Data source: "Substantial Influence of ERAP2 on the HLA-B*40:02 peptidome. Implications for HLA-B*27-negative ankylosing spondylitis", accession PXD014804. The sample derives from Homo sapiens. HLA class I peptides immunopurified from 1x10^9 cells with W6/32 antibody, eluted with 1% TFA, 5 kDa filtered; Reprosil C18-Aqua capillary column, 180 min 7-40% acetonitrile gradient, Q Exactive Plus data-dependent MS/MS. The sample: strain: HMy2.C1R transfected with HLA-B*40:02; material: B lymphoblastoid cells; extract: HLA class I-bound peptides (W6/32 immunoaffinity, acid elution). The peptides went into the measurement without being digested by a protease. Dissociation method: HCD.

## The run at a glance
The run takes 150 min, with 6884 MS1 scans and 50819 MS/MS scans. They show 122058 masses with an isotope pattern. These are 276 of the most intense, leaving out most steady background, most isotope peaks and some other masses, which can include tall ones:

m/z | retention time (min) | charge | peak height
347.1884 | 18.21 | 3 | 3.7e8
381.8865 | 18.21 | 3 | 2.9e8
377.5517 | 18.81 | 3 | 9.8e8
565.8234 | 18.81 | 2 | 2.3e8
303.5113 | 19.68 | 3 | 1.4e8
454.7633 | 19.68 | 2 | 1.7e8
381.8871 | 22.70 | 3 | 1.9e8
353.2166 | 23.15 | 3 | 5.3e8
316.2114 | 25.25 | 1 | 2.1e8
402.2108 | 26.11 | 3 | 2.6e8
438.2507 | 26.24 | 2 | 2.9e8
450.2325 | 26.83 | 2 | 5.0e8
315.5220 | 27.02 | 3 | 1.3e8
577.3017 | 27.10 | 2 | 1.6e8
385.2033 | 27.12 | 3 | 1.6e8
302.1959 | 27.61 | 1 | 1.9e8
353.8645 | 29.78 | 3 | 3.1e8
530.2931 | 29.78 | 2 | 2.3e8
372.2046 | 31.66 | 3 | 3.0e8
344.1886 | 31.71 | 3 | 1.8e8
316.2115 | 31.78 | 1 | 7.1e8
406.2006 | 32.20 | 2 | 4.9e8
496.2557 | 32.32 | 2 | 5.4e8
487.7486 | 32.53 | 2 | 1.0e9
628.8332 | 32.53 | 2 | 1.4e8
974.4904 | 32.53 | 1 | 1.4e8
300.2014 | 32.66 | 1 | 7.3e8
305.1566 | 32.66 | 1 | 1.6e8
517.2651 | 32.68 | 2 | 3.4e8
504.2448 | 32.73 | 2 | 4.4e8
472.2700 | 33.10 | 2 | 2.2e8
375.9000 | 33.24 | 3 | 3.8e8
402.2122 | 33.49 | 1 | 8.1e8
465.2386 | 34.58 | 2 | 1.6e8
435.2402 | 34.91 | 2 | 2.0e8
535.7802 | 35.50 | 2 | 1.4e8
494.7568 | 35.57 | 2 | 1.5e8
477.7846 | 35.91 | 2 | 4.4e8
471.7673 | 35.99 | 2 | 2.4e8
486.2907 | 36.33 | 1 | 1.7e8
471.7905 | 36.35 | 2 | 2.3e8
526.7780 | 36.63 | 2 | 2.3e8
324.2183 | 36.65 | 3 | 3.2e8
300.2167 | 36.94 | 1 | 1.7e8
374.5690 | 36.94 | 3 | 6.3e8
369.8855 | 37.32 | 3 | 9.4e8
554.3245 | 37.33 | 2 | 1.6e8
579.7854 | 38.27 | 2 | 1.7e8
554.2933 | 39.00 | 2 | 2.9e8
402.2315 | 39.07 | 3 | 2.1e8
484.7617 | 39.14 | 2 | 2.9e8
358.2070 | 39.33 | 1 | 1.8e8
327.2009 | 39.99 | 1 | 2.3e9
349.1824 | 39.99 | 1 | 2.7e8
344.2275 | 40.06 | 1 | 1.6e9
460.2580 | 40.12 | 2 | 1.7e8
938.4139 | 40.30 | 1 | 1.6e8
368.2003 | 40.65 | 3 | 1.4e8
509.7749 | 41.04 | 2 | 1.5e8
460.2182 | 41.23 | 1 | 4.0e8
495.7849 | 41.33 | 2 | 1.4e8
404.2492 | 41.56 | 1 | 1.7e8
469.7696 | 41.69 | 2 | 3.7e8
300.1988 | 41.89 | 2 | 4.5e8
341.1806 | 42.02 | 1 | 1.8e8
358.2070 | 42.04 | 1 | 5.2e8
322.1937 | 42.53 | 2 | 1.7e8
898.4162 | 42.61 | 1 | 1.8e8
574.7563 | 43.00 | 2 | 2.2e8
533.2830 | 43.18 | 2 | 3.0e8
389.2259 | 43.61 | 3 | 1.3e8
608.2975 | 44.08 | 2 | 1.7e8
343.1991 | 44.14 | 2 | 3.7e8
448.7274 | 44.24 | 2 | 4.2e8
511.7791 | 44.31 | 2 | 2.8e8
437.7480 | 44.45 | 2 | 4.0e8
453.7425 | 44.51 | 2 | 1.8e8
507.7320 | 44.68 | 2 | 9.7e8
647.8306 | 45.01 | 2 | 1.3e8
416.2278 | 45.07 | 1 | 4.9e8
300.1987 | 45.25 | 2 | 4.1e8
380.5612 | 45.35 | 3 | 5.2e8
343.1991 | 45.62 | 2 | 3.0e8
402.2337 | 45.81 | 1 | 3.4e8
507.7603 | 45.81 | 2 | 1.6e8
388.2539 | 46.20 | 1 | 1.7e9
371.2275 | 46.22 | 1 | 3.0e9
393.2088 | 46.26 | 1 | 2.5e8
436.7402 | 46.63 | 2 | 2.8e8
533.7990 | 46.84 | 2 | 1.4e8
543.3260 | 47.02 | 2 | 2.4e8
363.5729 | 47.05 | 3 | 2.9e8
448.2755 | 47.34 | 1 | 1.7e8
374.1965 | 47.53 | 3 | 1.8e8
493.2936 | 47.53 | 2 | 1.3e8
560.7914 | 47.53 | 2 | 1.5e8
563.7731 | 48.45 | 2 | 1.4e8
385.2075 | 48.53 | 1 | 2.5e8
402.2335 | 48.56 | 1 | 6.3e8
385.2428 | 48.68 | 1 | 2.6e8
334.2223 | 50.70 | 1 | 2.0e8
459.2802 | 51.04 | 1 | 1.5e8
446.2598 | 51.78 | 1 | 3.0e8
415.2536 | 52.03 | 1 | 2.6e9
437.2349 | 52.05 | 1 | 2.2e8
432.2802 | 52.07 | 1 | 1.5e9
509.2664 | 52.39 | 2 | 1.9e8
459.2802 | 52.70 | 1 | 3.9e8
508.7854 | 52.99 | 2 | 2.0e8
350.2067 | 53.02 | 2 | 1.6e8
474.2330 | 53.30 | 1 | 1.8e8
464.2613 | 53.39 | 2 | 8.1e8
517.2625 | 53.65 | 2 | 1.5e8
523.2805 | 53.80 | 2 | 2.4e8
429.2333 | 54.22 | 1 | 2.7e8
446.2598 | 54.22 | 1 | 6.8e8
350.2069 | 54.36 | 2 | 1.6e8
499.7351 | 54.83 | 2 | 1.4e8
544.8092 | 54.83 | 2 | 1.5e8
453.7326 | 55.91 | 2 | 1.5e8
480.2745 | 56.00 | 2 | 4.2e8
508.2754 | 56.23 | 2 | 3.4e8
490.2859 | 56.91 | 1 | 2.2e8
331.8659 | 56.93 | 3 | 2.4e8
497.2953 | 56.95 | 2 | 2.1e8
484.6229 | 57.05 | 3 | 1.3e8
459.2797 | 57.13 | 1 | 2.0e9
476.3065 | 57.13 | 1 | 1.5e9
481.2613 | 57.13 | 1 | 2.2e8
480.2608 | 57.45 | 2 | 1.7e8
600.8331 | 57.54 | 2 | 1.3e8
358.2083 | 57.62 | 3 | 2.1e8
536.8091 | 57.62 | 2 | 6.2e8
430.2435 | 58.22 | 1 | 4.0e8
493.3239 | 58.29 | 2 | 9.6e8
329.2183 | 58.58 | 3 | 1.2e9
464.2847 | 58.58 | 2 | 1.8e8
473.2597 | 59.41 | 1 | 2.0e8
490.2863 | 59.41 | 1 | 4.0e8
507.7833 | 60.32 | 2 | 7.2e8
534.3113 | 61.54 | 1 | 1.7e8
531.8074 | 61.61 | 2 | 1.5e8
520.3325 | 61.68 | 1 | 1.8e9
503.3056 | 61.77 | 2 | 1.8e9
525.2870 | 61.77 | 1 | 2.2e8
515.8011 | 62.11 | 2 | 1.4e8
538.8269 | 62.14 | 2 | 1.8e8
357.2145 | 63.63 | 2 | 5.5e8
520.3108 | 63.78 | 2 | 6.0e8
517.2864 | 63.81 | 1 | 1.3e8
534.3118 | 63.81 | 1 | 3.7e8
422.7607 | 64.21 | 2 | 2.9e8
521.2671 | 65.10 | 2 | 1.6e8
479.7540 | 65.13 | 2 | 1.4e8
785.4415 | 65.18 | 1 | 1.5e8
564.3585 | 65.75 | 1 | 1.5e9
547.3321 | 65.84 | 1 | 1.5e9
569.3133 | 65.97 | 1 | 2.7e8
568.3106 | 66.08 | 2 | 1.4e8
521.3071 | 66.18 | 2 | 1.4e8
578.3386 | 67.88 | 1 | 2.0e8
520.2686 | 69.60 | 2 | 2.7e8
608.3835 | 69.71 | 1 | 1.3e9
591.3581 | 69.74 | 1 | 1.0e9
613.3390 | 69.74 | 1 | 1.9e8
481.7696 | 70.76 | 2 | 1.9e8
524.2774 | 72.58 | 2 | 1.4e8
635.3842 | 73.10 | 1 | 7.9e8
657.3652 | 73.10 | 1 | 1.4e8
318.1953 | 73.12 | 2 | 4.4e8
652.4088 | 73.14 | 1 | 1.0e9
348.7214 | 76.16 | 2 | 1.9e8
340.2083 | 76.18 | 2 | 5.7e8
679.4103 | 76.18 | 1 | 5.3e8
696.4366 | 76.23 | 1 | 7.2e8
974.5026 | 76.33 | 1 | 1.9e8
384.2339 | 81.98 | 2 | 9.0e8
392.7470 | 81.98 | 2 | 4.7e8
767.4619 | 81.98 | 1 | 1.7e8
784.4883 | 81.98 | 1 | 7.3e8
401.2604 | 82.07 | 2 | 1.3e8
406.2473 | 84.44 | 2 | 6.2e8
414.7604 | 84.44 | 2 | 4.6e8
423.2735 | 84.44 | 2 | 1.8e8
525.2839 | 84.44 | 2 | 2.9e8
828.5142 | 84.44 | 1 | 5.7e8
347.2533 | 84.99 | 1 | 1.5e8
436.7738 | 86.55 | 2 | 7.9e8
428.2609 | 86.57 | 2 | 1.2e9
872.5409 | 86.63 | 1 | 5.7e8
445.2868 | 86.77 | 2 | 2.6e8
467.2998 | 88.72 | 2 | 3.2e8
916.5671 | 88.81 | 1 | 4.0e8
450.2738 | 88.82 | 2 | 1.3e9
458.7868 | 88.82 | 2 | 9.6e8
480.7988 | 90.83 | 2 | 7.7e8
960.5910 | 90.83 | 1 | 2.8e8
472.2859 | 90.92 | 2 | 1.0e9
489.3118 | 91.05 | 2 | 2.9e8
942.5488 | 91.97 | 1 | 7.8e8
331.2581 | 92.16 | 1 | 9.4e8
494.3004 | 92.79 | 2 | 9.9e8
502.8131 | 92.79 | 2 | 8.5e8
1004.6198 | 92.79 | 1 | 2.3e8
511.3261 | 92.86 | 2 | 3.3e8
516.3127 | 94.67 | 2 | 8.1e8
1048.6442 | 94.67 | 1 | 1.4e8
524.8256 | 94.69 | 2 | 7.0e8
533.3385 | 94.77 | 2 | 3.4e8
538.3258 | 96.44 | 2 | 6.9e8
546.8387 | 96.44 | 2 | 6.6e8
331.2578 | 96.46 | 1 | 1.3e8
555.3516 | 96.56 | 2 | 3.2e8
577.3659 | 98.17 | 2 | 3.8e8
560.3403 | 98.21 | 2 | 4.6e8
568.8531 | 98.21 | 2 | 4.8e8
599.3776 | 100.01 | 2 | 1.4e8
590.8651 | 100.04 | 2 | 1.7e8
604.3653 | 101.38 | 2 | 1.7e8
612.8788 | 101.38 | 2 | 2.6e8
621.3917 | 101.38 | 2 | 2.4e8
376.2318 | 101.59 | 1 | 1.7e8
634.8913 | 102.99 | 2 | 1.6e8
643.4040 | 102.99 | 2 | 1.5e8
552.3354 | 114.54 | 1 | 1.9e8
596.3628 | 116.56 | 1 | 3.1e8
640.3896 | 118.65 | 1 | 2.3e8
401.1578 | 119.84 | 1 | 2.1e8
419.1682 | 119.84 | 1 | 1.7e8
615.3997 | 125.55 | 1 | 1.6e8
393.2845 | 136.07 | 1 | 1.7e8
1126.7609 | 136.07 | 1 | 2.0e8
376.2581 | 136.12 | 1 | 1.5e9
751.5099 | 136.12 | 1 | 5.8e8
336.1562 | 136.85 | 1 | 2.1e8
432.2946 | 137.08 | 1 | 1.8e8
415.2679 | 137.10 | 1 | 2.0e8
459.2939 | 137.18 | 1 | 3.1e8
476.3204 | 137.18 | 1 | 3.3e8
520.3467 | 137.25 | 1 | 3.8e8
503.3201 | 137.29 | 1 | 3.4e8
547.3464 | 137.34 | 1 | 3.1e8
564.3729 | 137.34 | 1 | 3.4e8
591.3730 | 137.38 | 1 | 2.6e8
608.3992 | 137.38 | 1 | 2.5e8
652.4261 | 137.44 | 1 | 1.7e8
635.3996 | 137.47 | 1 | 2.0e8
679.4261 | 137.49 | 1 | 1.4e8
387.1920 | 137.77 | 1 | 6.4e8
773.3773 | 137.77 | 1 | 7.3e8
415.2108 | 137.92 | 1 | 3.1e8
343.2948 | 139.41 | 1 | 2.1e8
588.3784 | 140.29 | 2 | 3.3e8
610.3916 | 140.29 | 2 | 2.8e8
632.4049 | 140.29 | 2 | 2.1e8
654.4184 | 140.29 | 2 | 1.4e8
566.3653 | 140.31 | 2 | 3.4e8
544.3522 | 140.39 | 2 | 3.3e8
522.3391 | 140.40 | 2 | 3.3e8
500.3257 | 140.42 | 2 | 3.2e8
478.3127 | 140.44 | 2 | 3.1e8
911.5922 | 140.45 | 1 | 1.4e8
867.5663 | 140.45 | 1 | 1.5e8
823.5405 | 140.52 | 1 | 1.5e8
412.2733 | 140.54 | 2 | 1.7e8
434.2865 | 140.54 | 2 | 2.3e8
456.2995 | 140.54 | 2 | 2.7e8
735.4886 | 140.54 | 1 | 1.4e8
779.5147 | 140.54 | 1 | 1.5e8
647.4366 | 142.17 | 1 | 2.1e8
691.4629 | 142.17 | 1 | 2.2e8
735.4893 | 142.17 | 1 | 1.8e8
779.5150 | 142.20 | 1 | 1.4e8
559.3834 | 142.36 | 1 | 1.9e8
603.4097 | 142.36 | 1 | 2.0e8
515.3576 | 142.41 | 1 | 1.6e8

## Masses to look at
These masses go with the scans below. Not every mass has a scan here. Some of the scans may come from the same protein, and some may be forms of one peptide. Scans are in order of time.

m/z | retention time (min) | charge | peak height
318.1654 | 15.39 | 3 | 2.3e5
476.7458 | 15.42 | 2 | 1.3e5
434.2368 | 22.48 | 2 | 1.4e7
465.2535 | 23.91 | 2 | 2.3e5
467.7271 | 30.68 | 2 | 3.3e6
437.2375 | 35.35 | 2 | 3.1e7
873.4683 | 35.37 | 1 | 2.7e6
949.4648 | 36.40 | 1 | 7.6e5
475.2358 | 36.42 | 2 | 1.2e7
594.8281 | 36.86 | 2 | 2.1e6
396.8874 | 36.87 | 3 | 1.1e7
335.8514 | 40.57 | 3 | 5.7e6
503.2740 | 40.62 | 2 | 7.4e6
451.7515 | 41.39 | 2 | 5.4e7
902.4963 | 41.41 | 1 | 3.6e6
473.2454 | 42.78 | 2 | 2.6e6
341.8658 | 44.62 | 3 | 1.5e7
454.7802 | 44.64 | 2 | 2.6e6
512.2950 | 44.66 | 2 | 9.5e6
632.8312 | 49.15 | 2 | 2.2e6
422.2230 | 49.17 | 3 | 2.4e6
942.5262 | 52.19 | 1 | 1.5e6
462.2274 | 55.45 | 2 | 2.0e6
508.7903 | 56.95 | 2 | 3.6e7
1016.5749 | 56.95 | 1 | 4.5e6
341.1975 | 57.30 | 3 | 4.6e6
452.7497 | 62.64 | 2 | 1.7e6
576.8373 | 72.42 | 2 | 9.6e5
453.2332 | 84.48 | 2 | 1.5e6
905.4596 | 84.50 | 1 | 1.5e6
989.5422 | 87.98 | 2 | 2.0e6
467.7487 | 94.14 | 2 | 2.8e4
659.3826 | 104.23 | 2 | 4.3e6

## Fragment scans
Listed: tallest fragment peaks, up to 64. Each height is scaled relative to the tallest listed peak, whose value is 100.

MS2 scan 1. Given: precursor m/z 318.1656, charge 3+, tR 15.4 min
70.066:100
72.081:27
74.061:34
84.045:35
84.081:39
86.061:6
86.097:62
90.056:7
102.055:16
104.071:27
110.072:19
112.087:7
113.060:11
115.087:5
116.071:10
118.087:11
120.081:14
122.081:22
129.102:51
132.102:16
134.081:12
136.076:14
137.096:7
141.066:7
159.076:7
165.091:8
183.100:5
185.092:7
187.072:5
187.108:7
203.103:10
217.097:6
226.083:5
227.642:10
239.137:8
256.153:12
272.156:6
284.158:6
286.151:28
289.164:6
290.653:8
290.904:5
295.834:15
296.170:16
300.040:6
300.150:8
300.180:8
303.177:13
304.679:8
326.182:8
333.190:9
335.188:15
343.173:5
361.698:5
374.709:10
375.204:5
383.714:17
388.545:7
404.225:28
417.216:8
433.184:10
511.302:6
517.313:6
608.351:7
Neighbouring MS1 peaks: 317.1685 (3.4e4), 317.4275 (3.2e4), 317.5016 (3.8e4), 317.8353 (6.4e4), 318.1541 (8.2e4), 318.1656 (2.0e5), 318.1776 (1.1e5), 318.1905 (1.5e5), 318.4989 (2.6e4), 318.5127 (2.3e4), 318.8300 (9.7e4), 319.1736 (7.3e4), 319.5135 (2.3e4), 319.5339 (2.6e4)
Top hit: TENPHGVKA, probability 95%
Fragment ions: imm. P = 70.066; imm. K-NH3 = 84.081; imm. E-H2O = 84.045; a1+ = 74.061; imm. V = 72.081; imm. H = 110.072; imm. E = 102.055; y6-NH3++ = 296.170; y5++ = 256.153; a2+ = 203.103; y8-H2O++ = 417.216; y6++ = 304.679; y6+ = 608.351; y1+ = 90.056; y5+ = 511.302; y7++ = 361.698

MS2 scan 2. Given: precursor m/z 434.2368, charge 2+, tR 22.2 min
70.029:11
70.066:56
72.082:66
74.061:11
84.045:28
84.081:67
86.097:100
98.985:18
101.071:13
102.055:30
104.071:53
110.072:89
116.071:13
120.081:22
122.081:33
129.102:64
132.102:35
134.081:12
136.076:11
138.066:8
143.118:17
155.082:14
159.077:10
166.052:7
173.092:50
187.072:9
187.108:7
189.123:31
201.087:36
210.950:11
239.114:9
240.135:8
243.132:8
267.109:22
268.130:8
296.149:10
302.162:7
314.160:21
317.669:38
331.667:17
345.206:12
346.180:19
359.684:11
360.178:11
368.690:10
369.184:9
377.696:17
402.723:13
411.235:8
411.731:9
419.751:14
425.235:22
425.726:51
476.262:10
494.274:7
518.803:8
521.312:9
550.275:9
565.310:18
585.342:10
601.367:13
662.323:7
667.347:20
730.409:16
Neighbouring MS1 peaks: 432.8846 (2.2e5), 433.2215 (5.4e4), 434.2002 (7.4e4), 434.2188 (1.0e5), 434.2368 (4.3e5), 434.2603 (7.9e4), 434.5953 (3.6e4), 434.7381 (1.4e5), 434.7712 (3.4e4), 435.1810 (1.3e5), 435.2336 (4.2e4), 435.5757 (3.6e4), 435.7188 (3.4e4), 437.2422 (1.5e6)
Top hit: HEKVANGL, probability 99%
Fragment ions: imm. L/I = 86.097; imm. H = 110.072; imm. K-NH3 = 84.081; imm. V = 72.082; precursor-NH3++ = 425.726; y1+ = 132.102; y2+ = 189.123; imm. E = 102.055; imm. E-H2O = 84.045; precursor-H2O++ = 425.235; b2+ = 267.109; b5+ = 565.310; b6-NH3++ = 331.667; y7+ = 730.409; y6+ = 601.367; b7-H2O++ = 359.684; b7-NH3++ = 360.178; b7++ = 368.690; b4-H2O+ = 476.262; a2+ = 239.114; b4+ = 494.274; b6-NH3+ = 662.323

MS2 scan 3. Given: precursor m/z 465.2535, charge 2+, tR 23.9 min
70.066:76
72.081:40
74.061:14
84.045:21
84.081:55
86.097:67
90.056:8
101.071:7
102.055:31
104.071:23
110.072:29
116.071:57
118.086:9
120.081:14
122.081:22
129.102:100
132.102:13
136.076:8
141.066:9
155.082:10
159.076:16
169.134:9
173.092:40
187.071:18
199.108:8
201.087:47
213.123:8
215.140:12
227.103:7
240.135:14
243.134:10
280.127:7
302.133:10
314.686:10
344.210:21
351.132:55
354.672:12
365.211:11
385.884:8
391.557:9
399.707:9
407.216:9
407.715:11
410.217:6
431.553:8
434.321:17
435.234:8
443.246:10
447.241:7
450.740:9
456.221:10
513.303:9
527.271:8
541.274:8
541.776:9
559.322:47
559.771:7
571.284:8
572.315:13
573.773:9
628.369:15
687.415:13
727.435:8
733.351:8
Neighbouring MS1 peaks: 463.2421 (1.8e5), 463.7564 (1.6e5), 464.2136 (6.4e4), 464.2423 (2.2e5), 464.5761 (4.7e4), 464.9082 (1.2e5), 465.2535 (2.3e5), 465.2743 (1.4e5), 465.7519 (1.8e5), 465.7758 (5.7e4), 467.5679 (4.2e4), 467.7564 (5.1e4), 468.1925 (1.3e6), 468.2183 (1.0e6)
Top hit: none found

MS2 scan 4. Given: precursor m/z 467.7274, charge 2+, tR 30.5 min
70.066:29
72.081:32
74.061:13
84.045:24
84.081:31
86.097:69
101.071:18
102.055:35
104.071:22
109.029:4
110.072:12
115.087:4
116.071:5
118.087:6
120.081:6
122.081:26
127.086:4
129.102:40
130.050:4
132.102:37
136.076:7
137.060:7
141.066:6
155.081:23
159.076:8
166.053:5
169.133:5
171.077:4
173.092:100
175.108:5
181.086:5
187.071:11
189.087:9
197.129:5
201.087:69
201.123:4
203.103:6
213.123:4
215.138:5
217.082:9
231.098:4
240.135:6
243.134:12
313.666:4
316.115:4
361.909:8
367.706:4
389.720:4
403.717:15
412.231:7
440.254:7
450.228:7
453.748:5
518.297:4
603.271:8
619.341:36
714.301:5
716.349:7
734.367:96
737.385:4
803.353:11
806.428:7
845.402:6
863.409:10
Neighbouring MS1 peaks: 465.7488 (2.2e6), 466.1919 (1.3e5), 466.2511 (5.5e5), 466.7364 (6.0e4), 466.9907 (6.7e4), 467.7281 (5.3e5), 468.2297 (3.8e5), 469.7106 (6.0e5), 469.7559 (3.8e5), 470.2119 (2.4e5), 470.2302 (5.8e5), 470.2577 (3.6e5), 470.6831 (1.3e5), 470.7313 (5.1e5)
Top hit: AEDTRTEL, probability 99%
Fragment ions: a2+ = 173.092; y6+ = 734.367; imm. L/I = 86.097; b2+ = 201.087; y1+ = 132.102; y5+ = 619.341; imm. E = 102.055; imm. E-H2O = 84.045; imm. T = 74.061; y2-H2O+ = 243.134; b7+ = 803.353; y7+ = 863.409; DT internal = 217.082; DT-CO internal = 189.087; TE-CO internal = 203.103; y7-H2O+ = 845.402; y4+ = 518.297; TE internal = 231.098; b3+ = 316.115

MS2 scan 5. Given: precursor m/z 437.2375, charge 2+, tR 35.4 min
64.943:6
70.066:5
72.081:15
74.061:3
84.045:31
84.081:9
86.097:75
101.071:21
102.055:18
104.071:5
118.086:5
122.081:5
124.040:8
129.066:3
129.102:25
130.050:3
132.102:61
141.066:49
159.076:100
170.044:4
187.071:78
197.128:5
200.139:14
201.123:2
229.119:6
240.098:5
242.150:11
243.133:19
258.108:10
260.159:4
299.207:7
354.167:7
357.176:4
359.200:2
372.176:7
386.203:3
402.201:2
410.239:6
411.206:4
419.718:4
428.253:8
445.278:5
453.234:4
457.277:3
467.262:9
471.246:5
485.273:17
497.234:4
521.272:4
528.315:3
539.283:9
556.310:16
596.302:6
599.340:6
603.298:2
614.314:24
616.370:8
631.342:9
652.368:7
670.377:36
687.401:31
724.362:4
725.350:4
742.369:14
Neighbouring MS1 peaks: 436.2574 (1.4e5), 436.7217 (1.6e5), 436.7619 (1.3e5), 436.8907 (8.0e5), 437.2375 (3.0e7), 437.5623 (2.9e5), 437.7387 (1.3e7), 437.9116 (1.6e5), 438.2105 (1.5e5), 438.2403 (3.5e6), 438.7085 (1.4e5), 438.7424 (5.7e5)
Top hit: GEAKVEQL, probability 99%
Fragment ions: a2+ = 159.076; b2+ = 187.071; imm. L/I = 86.097; y1+ = 132.102; y6-NH3+ = 670.377; imm. E-H2O = 84.045; y6+ = 687.401; b6+ = 614.314; imm. Q = 101.071; y2-NH3+ = 243.133; imm. E = 102.055; b5+ = 485.273; imm. V = 72.081; b7+ = 742.369; AK internal = 200.139; y2-H2O+ = 242.150; b3+ = 258.108; imm. K-NH3 = 84.081; b5-H2O+ = 467.262; y5+ = 616.370; EAKV internal = 428.253; y3-NH3+ = 372.176; AKV internal = 299.207; VE internal = 229.119; y5-NH3+ = 599.340; b6-H2O+ = 596.302; y4-NH3+ = 471.246; b3-H2O+ = 240.098; y2+ = 260.159; VEQ internal = 357.176; b7-H2O+ = 724.362; b7-NH3+ = 725.350; b4+ = 386.203; a5+ = 457.277; VE-CO internal = 201.123

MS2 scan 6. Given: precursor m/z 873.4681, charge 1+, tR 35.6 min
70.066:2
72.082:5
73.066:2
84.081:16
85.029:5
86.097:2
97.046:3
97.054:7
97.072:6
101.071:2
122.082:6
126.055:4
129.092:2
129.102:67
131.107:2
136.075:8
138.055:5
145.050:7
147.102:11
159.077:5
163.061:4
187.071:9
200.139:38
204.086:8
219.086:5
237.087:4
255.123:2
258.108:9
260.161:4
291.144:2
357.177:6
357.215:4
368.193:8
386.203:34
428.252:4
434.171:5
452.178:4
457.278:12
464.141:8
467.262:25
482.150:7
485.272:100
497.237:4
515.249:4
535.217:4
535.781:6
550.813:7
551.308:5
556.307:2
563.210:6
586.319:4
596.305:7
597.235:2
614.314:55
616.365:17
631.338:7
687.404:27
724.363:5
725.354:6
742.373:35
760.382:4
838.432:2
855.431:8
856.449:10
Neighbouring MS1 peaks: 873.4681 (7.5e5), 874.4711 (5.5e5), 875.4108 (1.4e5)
Same neutral mass as scan 5, in a different charge state and at about the same time. The peaks in common include scan 5's b3+, b4+, b5+, b6+, b7+, y2+, y5+ and y6+.
Top hit: GEAKVEQL, probability 99%
Fragment ions: b5+ = 485.272; b6+ = 614.314; AK internal = 200.139; b7+ = 742.373; b4+ = 386.203; y6+ = 687.404; b5-H2O+ = 467.262; y5+ = 616.365; imm. K-NH3 = 84.081; a5+ = 457.278; precursor-NH3+ = 856.449; b3+ = 258.108; b2+ = 187.071; b4-H2O+ = 368.193; b6-H2O+ = 596.305; VEQ internal = 357.177; b7-H2O+ = 724.363; imm. V = 72.082; a2+ = 159.077; y2+ = 260.161; a6+ = 586.319; KVE internal = 357.215; EAKV internal = 428.252; imm. L/I = 86.097; imm. Q = 101.071

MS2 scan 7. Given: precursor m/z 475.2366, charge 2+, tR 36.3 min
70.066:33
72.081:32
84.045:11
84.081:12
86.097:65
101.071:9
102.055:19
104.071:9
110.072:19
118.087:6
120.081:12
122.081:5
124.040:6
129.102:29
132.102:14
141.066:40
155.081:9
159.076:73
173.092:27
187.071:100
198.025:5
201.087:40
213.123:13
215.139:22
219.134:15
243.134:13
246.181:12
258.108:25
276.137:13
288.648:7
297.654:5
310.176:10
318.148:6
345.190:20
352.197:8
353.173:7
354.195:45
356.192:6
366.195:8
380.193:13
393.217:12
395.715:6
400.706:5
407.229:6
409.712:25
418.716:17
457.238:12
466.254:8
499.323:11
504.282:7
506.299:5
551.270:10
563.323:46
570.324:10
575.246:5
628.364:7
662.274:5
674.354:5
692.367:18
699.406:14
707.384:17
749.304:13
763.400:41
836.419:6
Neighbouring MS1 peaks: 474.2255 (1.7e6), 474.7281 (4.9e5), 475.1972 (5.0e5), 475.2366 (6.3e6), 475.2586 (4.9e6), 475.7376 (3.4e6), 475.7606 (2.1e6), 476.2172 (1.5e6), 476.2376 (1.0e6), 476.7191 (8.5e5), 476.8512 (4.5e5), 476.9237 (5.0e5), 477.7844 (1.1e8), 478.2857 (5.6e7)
Top hit: GEAEGLM[Oxidation]KV, probability 99%
Fragment ions: b2+ = 187.071; a2+ = 159.076; imm. L/I = 86.097; y5+ = 563.323; y7+ = 763.400; imm. V = 72.081; b3+ = 258.108; imm. E = 102.055; y6+ = 692.367; y7-CH4SO+ = 699.406; y2+ = 246.181; imm. K-NH3 = 84.081; y3+ = 393.217; imm. E-H2O = 84.045; y5-CH4SO+ = 499.323; y6-CH4SO+ = 628.364; GLM[Oxidation] internal = 318.148; y1+ = 118.087; y4+ = 506.299; y6-H2O+ = 674.354

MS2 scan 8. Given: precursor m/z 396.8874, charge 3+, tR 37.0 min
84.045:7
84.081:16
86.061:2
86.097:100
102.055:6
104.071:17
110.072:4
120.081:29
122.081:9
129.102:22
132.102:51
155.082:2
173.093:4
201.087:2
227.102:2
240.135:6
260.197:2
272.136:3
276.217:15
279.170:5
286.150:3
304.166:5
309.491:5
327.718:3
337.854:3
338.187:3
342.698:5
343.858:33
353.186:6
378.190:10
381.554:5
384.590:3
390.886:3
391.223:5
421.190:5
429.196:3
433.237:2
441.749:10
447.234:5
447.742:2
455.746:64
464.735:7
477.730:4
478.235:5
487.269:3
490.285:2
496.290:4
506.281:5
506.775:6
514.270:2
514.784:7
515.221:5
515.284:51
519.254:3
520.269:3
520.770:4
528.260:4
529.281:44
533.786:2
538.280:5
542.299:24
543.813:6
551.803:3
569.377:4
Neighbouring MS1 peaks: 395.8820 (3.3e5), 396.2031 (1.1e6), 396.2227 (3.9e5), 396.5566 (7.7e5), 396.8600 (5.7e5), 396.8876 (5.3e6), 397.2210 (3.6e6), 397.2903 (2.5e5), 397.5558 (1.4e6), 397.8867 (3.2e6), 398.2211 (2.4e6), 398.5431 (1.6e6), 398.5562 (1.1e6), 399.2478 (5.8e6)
Top hit: REKNRPEFL, probability 99%
Fragment ions: imm. L/I = 86.097; b7++ = 455.746; y1+ = 132.102; b8++ = 529.281; imm. F = 120.081; imm. K-NH3 = 84.081; imm. E-H2O = 84.045; imm. E = 102.055; b7-NH3++ = 447.234; b5++ = 342.698; y2+ = 279.170; b6++ = 391.223; b8-NH3++ = 520.770; b2+ = 286.150; precursor-H2O+++ = 390.886; PE internal = 227.102

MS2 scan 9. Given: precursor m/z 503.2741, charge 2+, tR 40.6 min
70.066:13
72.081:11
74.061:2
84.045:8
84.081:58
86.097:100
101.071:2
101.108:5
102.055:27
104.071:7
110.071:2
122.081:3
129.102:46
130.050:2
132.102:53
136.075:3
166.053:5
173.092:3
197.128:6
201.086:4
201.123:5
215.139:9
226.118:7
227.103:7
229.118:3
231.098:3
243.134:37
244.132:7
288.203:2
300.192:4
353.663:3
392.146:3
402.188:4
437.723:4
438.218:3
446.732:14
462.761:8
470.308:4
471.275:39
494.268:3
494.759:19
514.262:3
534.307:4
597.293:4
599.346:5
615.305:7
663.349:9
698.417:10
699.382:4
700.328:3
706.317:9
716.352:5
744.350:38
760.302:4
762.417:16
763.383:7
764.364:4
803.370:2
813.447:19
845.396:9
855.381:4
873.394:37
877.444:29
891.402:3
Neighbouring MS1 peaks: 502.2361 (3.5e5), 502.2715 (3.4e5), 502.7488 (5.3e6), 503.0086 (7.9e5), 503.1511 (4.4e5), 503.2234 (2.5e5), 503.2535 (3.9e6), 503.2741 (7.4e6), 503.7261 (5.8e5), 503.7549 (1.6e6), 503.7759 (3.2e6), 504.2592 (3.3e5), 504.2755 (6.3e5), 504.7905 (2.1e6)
Top hit: KDVEM[Oxidation]VRL, probability 99%
Fragment ions: imm. L/I = 86.097; imm. K-NH3 = 84.081; y1+ = 132.102; precursor-CH4SO++ = 471.275; y7+ = 877.444; imm. E = 102.055; y7-CH4SO+ = 813.447; precursor-NH3++ = 494.759; y6+ = 762.417; imm. V = 72.081; y6-CH4SO+ = 698.417; y5+ = 663.349; imm. E-H2O = 84.045; b2+ = 244.132; b2-H2O+ = 226.118; b2-NH3+ = 227.103; a1+ = 101.108; y5-CH4SO+ = 599.346; b7++ = 437.723; y4+ = 534.307; y4-CH4SO+ = 470.308; b6-H2O+ = 700.328; precursor-H2O++ = 494.268; y2+ = 288.203

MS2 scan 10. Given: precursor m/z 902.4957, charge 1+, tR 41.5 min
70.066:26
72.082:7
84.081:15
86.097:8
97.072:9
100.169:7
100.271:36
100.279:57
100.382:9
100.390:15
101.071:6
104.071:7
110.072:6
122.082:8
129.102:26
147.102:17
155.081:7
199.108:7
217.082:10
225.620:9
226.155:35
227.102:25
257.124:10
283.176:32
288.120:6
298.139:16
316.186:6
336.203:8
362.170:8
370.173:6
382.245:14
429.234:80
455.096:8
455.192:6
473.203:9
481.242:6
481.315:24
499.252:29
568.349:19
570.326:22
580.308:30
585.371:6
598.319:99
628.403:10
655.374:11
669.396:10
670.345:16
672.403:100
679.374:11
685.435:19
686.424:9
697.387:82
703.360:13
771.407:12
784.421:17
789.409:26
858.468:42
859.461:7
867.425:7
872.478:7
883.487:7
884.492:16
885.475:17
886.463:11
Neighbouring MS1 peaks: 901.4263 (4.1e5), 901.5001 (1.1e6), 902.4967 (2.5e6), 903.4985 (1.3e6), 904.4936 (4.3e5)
Top hit: TESPVRTL, probability 98%
Fragment ions: y6+ = 672.403; imm. P = 70.066; y5-NH3+ = 568.349; precursor-NH3+ = 885.475; y7-NH3+ = 784.421; b6+ = 670.345; precursor-H2O+ = 884.492; b7+ = 771.407; y6-NH3+ = 655.374; imm. L/I = 86.097; imm. V = 72.082; y5+ = 585.371

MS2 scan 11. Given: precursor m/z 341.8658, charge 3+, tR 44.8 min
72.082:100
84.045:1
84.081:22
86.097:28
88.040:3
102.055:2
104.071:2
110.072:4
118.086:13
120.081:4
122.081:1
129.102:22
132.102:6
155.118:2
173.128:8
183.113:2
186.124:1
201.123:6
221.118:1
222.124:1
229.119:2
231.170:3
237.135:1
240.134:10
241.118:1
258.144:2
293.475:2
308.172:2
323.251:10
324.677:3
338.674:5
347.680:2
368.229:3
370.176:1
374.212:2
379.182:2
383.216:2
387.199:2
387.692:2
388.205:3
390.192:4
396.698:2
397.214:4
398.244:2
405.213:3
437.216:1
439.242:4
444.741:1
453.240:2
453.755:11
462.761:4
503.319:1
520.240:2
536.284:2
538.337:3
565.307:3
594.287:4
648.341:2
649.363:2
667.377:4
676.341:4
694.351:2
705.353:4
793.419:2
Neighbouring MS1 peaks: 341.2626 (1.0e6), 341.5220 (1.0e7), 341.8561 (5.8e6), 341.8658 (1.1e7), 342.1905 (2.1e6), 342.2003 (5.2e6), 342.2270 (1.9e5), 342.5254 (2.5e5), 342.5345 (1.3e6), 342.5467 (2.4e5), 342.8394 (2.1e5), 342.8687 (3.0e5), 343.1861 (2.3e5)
Top hit: VEKEGIHVL, probability 99%
Fragment ions: imm. V = 72.082; imm. L/I = 86.097; imm. K-NH3 = 84.081; y8-H2O++ = 453.755; y1+ = 132.102; a2+ = 201.123; imm. H = 110.072; b7++ = 397.214; y8++ = 462.761; y6+ = 667.377; y2+ = 231.170; b7-H2O++ = 388.205; y3+ = 368.229; y5+ = 538.337; imm. E = 102.055; y6-H2O+ = 649.363; y7++ = 398.244; b2+ = 229.119; b7+ = 793.419; GIH internal = 308.172; EGIH internal = 437.216; imm. E-H2O = 84.045; HV internal = 237.135
Probable co-eluting peptide: KEFDGKSLV, 3+, precursor 341.52. Ions: y1+ = 118.086; b2+ = 258.144; b3+ = 405.213; y5+ = 503.319; b4+ = 520.240; b6+ = 705.353

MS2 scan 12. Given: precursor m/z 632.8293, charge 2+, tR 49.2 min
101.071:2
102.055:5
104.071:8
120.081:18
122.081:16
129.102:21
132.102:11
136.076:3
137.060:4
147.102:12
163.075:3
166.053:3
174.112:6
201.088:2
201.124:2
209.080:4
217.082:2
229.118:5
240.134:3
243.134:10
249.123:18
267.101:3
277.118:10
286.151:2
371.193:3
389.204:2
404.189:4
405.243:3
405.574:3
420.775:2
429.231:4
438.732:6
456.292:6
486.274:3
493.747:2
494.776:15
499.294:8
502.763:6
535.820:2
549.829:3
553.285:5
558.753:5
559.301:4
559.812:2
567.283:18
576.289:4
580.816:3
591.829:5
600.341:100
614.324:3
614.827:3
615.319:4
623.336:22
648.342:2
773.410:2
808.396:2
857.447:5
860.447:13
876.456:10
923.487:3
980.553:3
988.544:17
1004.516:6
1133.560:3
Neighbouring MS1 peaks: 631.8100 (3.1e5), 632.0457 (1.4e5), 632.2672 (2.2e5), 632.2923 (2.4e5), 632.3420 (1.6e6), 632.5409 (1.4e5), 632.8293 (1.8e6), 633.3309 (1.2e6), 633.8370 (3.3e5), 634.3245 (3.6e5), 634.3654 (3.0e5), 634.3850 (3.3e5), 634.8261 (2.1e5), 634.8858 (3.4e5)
Top hit: FEKSRLDQEL, probability 99%
Fragment ions: a2+ = 249.123; imm. F = 120.081; b9++ = 567.283; y8+ = 988.544; y8++ = 494.776; y7+ = 860.447; y1+ = 132.102; b7+ = 876.456; b2+ = 277.118; y2-H2O+ = 243.134; b8++ = 502.763; b8+ = 1004.516; b7++ = 438.732; imm. E = 102.055; y9++ = 559.301; b9+ = 1133.560; y3-H2O+ = 371.193; b5+ = 648.342; imm. Q = 101.071; y6+ = 773.410; y3+ = 389.204

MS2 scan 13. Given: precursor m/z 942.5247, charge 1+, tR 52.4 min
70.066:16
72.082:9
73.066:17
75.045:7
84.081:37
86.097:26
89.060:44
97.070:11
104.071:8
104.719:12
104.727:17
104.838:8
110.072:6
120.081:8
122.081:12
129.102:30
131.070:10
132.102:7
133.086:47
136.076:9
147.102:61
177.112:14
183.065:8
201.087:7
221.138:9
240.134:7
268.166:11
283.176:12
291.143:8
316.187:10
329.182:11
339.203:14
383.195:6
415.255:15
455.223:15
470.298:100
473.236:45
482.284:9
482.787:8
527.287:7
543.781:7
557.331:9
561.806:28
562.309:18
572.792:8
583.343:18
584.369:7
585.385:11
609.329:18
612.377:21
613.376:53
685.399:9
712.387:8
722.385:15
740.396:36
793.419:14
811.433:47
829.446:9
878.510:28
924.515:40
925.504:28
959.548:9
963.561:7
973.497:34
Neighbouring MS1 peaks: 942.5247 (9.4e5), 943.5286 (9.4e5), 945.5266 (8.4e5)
Top hit: KEAGSPGLAL, probability 99%
Fragment ions: y5+ = 470.298; b9+ = 811.433; b5+ = 473.236; precursor-H2O+ = 924.515; imm. K-NH3 = 84.081; b8+ = 740.396; precursor-NH3+ = 925.504; imm. L/I = 86.097; imm. P = 70.066; b5-H2O+ = 455.223; b8-H2O+ = 722.385; PGLA internal = 339.203; b9-H2O+ = 793.419; PGL internal = 268.166; b3+ = 329.182; y6+ = 557.331; y1+ = 132.102

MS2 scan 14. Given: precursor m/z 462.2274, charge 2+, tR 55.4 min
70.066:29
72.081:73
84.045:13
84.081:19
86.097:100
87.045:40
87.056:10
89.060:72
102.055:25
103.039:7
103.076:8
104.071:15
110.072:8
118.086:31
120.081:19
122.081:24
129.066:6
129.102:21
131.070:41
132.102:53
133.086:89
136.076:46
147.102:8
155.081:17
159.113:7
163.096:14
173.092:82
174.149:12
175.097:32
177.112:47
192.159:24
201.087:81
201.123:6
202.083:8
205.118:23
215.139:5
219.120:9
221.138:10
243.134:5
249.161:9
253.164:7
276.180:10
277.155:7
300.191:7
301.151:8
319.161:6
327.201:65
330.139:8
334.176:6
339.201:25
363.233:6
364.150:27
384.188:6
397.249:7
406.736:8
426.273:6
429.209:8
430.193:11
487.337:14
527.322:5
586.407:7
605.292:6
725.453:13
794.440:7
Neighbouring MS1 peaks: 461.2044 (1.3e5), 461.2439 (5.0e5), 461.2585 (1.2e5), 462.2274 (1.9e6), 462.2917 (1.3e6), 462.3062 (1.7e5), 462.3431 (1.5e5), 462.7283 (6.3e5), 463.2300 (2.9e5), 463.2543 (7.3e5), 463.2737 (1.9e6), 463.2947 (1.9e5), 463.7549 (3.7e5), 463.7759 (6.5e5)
Top hit: AEYLGANSV, probability 99%
Fragment ions: imm. L/I = 86.097; a2+ = 173.092; b2+ = 201.087; imm. V = 72.081; imm. Y = 136.076; y1+ = 118.086; b3+ = 364.150; imm. E = 102.055; y2+ = 205.118; imm. E-H2O = 84.045; y5-NH3+ = 430.193; imm. N = 87.056; GANS internal = 330.139; y5-H2O+ = 429.209; y3-H2O+ = 301.151; b6+ = 605.292; YLG internal = 334.176; y3+ = 319.161

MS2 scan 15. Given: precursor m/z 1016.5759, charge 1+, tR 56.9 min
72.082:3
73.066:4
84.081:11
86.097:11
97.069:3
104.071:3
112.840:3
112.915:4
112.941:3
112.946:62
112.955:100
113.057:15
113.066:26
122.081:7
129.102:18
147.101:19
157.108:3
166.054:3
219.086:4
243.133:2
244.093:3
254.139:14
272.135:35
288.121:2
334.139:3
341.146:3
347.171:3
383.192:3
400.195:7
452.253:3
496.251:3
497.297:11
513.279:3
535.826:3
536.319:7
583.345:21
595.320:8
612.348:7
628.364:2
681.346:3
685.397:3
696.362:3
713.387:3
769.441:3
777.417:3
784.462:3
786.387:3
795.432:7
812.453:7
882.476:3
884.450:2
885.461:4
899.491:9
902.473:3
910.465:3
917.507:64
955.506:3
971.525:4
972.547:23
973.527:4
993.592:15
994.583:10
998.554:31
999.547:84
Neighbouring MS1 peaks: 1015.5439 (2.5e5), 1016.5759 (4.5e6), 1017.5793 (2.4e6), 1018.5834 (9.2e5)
Top hit: RDQIVTVSV, probability 99%
Fragment ions: precursor-NH3+ = 999.547; b2+ = 272.135; precursor-H2O+ = 998.554; imm. L/I = 86.097; b8+ = 899.491; b5-NH3+ = 595.320; b7+ = 812.453; b7-NH3+ = 795.432; b3+ = 400.195; b5+ = 612.348; b4+ = 513.279; a6+ = 685.397; b4-NH3+ = 496.251; b6+ = 713.387; imm. V = 72.082; b8-NH3+ = 882.476; b6-NH3+ = 696.362

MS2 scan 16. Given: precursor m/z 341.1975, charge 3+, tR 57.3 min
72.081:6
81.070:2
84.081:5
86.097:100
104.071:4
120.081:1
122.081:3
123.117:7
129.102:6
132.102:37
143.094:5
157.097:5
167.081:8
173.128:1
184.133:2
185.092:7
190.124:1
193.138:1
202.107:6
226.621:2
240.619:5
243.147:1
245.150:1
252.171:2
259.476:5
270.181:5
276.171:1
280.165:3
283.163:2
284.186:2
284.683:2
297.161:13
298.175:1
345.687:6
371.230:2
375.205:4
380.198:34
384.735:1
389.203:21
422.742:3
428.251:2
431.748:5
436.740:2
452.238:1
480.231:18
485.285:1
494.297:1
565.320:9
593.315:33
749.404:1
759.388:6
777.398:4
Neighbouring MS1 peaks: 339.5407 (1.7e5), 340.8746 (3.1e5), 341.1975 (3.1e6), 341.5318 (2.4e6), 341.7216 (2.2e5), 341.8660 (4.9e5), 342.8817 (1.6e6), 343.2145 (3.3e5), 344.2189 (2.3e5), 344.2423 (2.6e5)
Top hit: REGHLPSIL, probability 80%; else REGHLPSLL, probability 15%
Fragment ions for the first candidate: imm. L/I = 86.097; y1+ = 132.102; b7-H2O++ = 380.198; b5+ = 593.315; b7++ = 389.203; b4+ = 480.231; b5++ = 297.161; a5+ = 565.320; PS-H2O internal = 167.081; PS internal = 185.092; b6++ = 345.687; b7-H2O+ = 759.388; PS-CO internal = 157.097; b4++ = 240.619; b7+ = 777.398; LPS-H2O internal = 280.165; b8-H2O++ = 436.740; a7+ = 749.404; LPS internal = 298.175; a4+ = 452.238

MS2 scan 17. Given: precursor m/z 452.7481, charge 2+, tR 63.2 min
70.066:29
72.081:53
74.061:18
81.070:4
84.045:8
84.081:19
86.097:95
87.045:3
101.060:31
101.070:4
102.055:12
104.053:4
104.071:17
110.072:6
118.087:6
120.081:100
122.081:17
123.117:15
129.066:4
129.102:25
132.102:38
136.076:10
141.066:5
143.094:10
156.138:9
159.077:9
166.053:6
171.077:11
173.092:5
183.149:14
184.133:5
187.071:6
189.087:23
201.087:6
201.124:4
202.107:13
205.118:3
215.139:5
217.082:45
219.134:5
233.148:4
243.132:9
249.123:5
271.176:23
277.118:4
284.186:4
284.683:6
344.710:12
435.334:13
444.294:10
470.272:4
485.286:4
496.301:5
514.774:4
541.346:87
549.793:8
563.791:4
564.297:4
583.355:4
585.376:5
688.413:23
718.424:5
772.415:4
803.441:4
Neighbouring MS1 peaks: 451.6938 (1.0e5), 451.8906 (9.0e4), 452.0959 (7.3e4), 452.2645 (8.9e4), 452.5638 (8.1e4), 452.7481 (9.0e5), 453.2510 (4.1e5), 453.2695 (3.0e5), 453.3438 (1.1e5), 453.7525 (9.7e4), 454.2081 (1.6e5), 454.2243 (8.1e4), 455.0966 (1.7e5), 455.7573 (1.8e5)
Top hit: TDFPGRVL, probability 95%
Fragment ions: imm. F = 120.081; imm. L/I = 86.097; y5+ = 541.346; imm. V = 72.081; b2+ = 217.082; y1+ = 132.102; imm. P = 70.066; y5++ = 271.176; a2+ = 189.087; y6+ = 688.413; a1+ = 74.061; y6++ = 344.710; y4+ = 444.294; y7+ = 803.441

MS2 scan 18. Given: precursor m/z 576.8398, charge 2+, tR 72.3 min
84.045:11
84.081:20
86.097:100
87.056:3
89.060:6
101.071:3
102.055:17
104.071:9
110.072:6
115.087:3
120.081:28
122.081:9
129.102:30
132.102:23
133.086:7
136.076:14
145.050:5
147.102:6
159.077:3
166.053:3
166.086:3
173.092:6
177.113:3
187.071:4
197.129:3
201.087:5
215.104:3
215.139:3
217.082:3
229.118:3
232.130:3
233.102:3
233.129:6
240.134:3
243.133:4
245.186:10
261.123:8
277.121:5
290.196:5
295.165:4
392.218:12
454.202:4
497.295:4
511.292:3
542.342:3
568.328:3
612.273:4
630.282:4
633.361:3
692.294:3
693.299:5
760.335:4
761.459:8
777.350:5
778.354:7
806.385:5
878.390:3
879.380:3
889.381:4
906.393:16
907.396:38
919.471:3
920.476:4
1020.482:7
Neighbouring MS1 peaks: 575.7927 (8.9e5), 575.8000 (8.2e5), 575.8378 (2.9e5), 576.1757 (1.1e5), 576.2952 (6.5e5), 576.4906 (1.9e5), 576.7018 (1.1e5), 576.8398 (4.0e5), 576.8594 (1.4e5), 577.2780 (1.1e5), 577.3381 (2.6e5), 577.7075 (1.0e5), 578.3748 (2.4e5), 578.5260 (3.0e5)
Top hit: KEYKLVPYL, probability 80%
Fragment ions: imm. L/I = 86.097; y1+ = 132.102; imm. K-NH3 = 84.081; imm. E = 102.055; imm. Y = 136.076; y3+ = 392.218; imm. E-H2O = 84.045; b6+ = 761.459; y2+ = 295.165; b8++ = 511.292; b2-H2O+ = 240.134; precursor-NH3++ = 568.328

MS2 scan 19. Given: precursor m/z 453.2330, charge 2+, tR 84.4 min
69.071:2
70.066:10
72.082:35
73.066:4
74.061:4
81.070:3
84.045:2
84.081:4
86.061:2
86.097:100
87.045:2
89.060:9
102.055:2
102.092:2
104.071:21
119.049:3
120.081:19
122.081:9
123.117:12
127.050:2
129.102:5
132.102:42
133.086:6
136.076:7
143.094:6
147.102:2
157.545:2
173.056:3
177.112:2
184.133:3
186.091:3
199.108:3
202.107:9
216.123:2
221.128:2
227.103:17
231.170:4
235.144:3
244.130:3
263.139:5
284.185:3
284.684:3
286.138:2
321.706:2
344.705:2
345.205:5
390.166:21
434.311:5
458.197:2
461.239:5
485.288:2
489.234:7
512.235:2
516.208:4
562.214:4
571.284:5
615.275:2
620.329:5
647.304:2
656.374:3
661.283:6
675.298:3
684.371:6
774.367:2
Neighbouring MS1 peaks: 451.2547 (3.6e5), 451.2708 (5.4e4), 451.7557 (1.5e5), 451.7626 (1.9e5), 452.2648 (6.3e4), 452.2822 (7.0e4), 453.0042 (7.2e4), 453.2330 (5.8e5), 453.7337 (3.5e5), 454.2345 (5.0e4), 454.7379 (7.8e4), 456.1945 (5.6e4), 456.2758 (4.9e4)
Top hit: GDIPEYVL, probability 95%
Fragment ions: imm. L/I = 86.097; y1+ = 132.102; imm. V = 72.082; PEY internal = 390.166; PE internal = 227.103; imm. P = 70.066; PEYV internal = 489.234; imm. Y = 136.076; YV internal = 263.139; y5+ = 620.329; y2+ = 231.170; YV-CO internal = 235.144; b6+ = 675.298; b2+ = 173.056; PE-CO internal = 199.108; b3+ = 286.138; imm. E-H2O = 84.045; imm. E = 102.055; b5+ = 512.235; b7+ = 774.367; a6+ = 647.304

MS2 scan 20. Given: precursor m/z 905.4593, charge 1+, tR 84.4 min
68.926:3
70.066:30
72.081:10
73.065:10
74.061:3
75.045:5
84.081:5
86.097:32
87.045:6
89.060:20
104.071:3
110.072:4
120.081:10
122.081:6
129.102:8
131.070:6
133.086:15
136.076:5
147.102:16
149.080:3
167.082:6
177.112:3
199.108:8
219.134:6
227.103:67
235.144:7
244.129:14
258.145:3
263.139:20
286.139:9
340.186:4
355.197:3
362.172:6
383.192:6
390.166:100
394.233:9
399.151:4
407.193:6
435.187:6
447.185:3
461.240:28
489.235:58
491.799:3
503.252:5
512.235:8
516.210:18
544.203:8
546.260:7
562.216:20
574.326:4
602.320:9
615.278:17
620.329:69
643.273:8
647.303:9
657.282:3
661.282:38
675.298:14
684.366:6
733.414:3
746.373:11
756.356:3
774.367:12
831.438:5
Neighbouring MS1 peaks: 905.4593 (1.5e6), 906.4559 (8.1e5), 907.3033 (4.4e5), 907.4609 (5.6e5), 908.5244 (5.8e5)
The same neutral mass as scan 19, in a different charge state and at about the same time. Shared peaks include scan 19's b3+, b5+, b6+, b7+ and y5+.
Top hit: GDIPEYVL, probability 99%
Fragment ions: PEY internal = 390.166; y5+ = 620.329; PEYV internal = 489.235; imm. L/I = 86.097; imm. P = 70.066; b6+ = 675.298; b7+ = 774.367; a7+ = 746.373; imm. V = 72.081; a6+ = 647.303; b3+ = 286.139; y5-H2O+ = 602.320; y3+ = 394.233; b5+ = 512.235; b4+ = 383.192; imm. Y = 136.076; IPEY internal = 503.252; IPE internal = 340.186; a3+ = 258.145; b6-H2O+ = 657.282; b7-H2O+ = 756.356; y6+ = 733.414; a4+ = 355.197

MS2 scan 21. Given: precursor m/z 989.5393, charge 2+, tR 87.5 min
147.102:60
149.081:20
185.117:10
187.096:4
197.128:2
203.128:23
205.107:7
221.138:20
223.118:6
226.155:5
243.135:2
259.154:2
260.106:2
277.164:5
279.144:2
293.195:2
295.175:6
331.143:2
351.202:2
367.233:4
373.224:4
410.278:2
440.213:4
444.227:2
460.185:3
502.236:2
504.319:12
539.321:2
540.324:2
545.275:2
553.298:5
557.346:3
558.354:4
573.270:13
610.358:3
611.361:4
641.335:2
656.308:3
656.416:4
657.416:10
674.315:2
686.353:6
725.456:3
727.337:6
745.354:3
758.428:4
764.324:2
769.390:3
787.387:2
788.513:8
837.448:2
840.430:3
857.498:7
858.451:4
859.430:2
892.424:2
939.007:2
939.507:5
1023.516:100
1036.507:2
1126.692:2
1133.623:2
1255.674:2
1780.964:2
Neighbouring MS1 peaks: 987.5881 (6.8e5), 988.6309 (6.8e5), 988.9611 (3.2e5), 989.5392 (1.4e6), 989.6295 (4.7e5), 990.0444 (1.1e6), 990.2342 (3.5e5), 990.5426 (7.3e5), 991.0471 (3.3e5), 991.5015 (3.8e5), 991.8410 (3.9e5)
Top hit: no reliable match

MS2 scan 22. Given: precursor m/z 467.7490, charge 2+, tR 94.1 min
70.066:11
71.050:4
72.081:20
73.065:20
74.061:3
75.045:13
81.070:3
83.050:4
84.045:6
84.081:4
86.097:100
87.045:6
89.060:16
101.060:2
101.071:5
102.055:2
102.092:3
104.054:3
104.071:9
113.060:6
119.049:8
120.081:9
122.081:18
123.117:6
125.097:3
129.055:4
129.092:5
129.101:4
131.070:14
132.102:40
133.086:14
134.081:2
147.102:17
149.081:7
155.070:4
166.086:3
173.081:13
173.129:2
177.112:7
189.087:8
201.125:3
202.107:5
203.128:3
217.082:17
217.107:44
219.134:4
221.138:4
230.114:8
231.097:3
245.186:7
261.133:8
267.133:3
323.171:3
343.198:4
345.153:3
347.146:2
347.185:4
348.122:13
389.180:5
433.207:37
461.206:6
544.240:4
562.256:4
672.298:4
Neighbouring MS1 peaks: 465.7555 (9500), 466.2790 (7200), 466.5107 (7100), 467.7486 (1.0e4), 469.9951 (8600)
Top hit: SEMITQLL, probability 99%
Fragment ions: imm. L/I = 86.097; y1+ = 132.102; b2+ = 217.082; b3+ = 348.122; a2+ = 189.087; y2+ = 245.186; imm. E-H2O = 84.045; b4+ = 461.206; imm. Q = 101.071; b6-H2O+ = 672.298; b5-H2O+ = 544.240; b5+ = 562.256; ITQ internal = 343.198; imm. T = 74.061; imm. M = 104.054; imm. E = 102.055

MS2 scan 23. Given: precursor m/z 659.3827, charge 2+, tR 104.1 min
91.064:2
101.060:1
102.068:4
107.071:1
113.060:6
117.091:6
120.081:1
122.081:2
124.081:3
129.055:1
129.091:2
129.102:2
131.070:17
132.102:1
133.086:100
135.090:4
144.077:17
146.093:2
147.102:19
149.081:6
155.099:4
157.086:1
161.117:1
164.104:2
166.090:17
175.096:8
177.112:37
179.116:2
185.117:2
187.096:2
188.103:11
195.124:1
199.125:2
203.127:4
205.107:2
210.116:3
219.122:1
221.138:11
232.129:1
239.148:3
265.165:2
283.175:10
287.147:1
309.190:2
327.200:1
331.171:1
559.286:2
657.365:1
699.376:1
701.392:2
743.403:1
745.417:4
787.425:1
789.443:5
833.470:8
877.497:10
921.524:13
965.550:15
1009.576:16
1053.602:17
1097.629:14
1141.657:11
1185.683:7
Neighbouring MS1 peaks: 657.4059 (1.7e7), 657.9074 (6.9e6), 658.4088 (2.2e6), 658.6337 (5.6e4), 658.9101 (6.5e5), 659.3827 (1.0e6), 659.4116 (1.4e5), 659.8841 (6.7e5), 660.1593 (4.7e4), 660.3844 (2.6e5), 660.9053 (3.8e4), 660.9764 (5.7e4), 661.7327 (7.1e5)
Top hit: no peptide assigned

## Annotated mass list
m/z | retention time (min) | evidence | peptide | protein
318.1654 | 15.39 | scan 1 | TENPHGVKA | P3H1
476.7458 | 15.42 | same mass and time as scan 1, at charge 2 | TENPHGVKA | P3H1
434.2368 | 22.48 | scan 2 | HEKVANGL | ERGIC3
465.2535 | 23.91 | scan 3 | unassigned | -
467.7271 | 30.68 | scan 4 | AEDTRTEL | KIFAP3
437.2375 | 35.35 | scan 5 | GEAKVEQL | RANBP2
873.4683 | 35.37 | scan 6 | GEAKVEQL | RANBP2
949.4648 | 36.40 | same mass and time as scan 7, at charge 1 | GEAEGLM[Oxidation]KV | SLC38A10
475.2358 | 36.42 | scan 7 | GEAEGLM[Oxidation]KV | SLC38A10
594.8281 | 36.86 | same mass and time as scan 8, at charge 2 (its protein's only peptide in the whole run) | REKNRPEFL | SENP5 (rests on one peptide)
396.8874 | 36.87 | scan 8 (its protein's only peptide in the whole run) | REKNRPEFL | SENP5 (rests on one peptide)
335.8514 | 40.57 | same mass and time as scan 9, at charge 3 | KDVEM[Oxidation]VRL | NFKBIB
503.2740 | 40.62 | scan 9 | KDVEM[Oxidation]VRL | NFKBIB
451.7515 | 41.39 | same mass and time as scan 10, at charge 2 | TESPVRTL | FKBP11
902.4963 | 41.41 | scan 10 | TESPVRTL | FKBP11
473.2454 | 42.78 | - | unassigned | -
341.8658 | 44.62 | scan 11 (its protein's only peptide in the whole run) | VEKEGIHVL | PTP4A1 (or a close relative) (rests on one peptide)
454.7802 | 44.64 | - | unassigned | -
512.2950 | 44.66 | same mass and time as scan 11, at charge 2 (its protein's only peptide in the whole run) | VEKEGIHVL | PTP4A1 (or a close relative) (rests on one peptide)
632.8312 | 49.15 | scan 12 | FEKSRLDQEL | RPS9
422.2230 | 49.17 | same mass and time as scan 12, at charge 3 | FEKSRLDQEL | RPS9
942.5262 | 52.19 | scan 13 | KEAGSPGLAL | SLC7A5 (or a close relative)
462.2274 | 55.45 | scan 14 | AEYLGANSV | PPAT
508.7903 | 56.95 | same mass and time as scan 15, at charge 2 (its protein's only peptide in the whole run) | RDQIVTVSV | ERVK-21 (or a close relative) (rests on one peptide)
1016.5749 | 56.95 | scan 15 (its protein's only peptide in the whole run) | RDQIVTVSV | ERVK-21 (or a close relative) (rests on one peptide)
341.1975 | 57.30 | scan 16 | REGHLPSIL (I or L uncertain) | SLC7A5 (or a close relative)
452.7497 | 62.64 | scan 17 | TDFPGRVL | TIMM29
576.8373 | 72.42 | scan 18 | KEYKLVPYL (uncertain) | KIFAP3, if the peptide is right
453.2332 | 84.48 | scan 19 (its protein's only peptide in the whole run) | GDIPEYVL | CSTF3 (rests on one peptide)
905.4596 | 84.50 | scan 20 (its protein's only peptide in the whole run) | GDIPEYVL | CSTF3 (rests on one peptide)
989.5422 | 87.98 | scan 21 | unassigned | -
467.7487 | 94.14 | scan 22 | SEMITQLL | PPAT
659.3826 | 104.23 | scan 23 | unassigned | -

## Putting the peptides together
- Scans 13 and 16: 2 peptides of Large neutral amino acids transporter small subunit 1 (SLC7A5, Q01650). These scans cover residues 77-86 and 355-363 of its 507 residues. Each could also come from a close relative.
- Scans 14 and 22: 2 peptides of Amidophosphoribosyltransferase (PPAT, Q06203). These scans cover residues 148-155 and 449-457 of its 517 residues.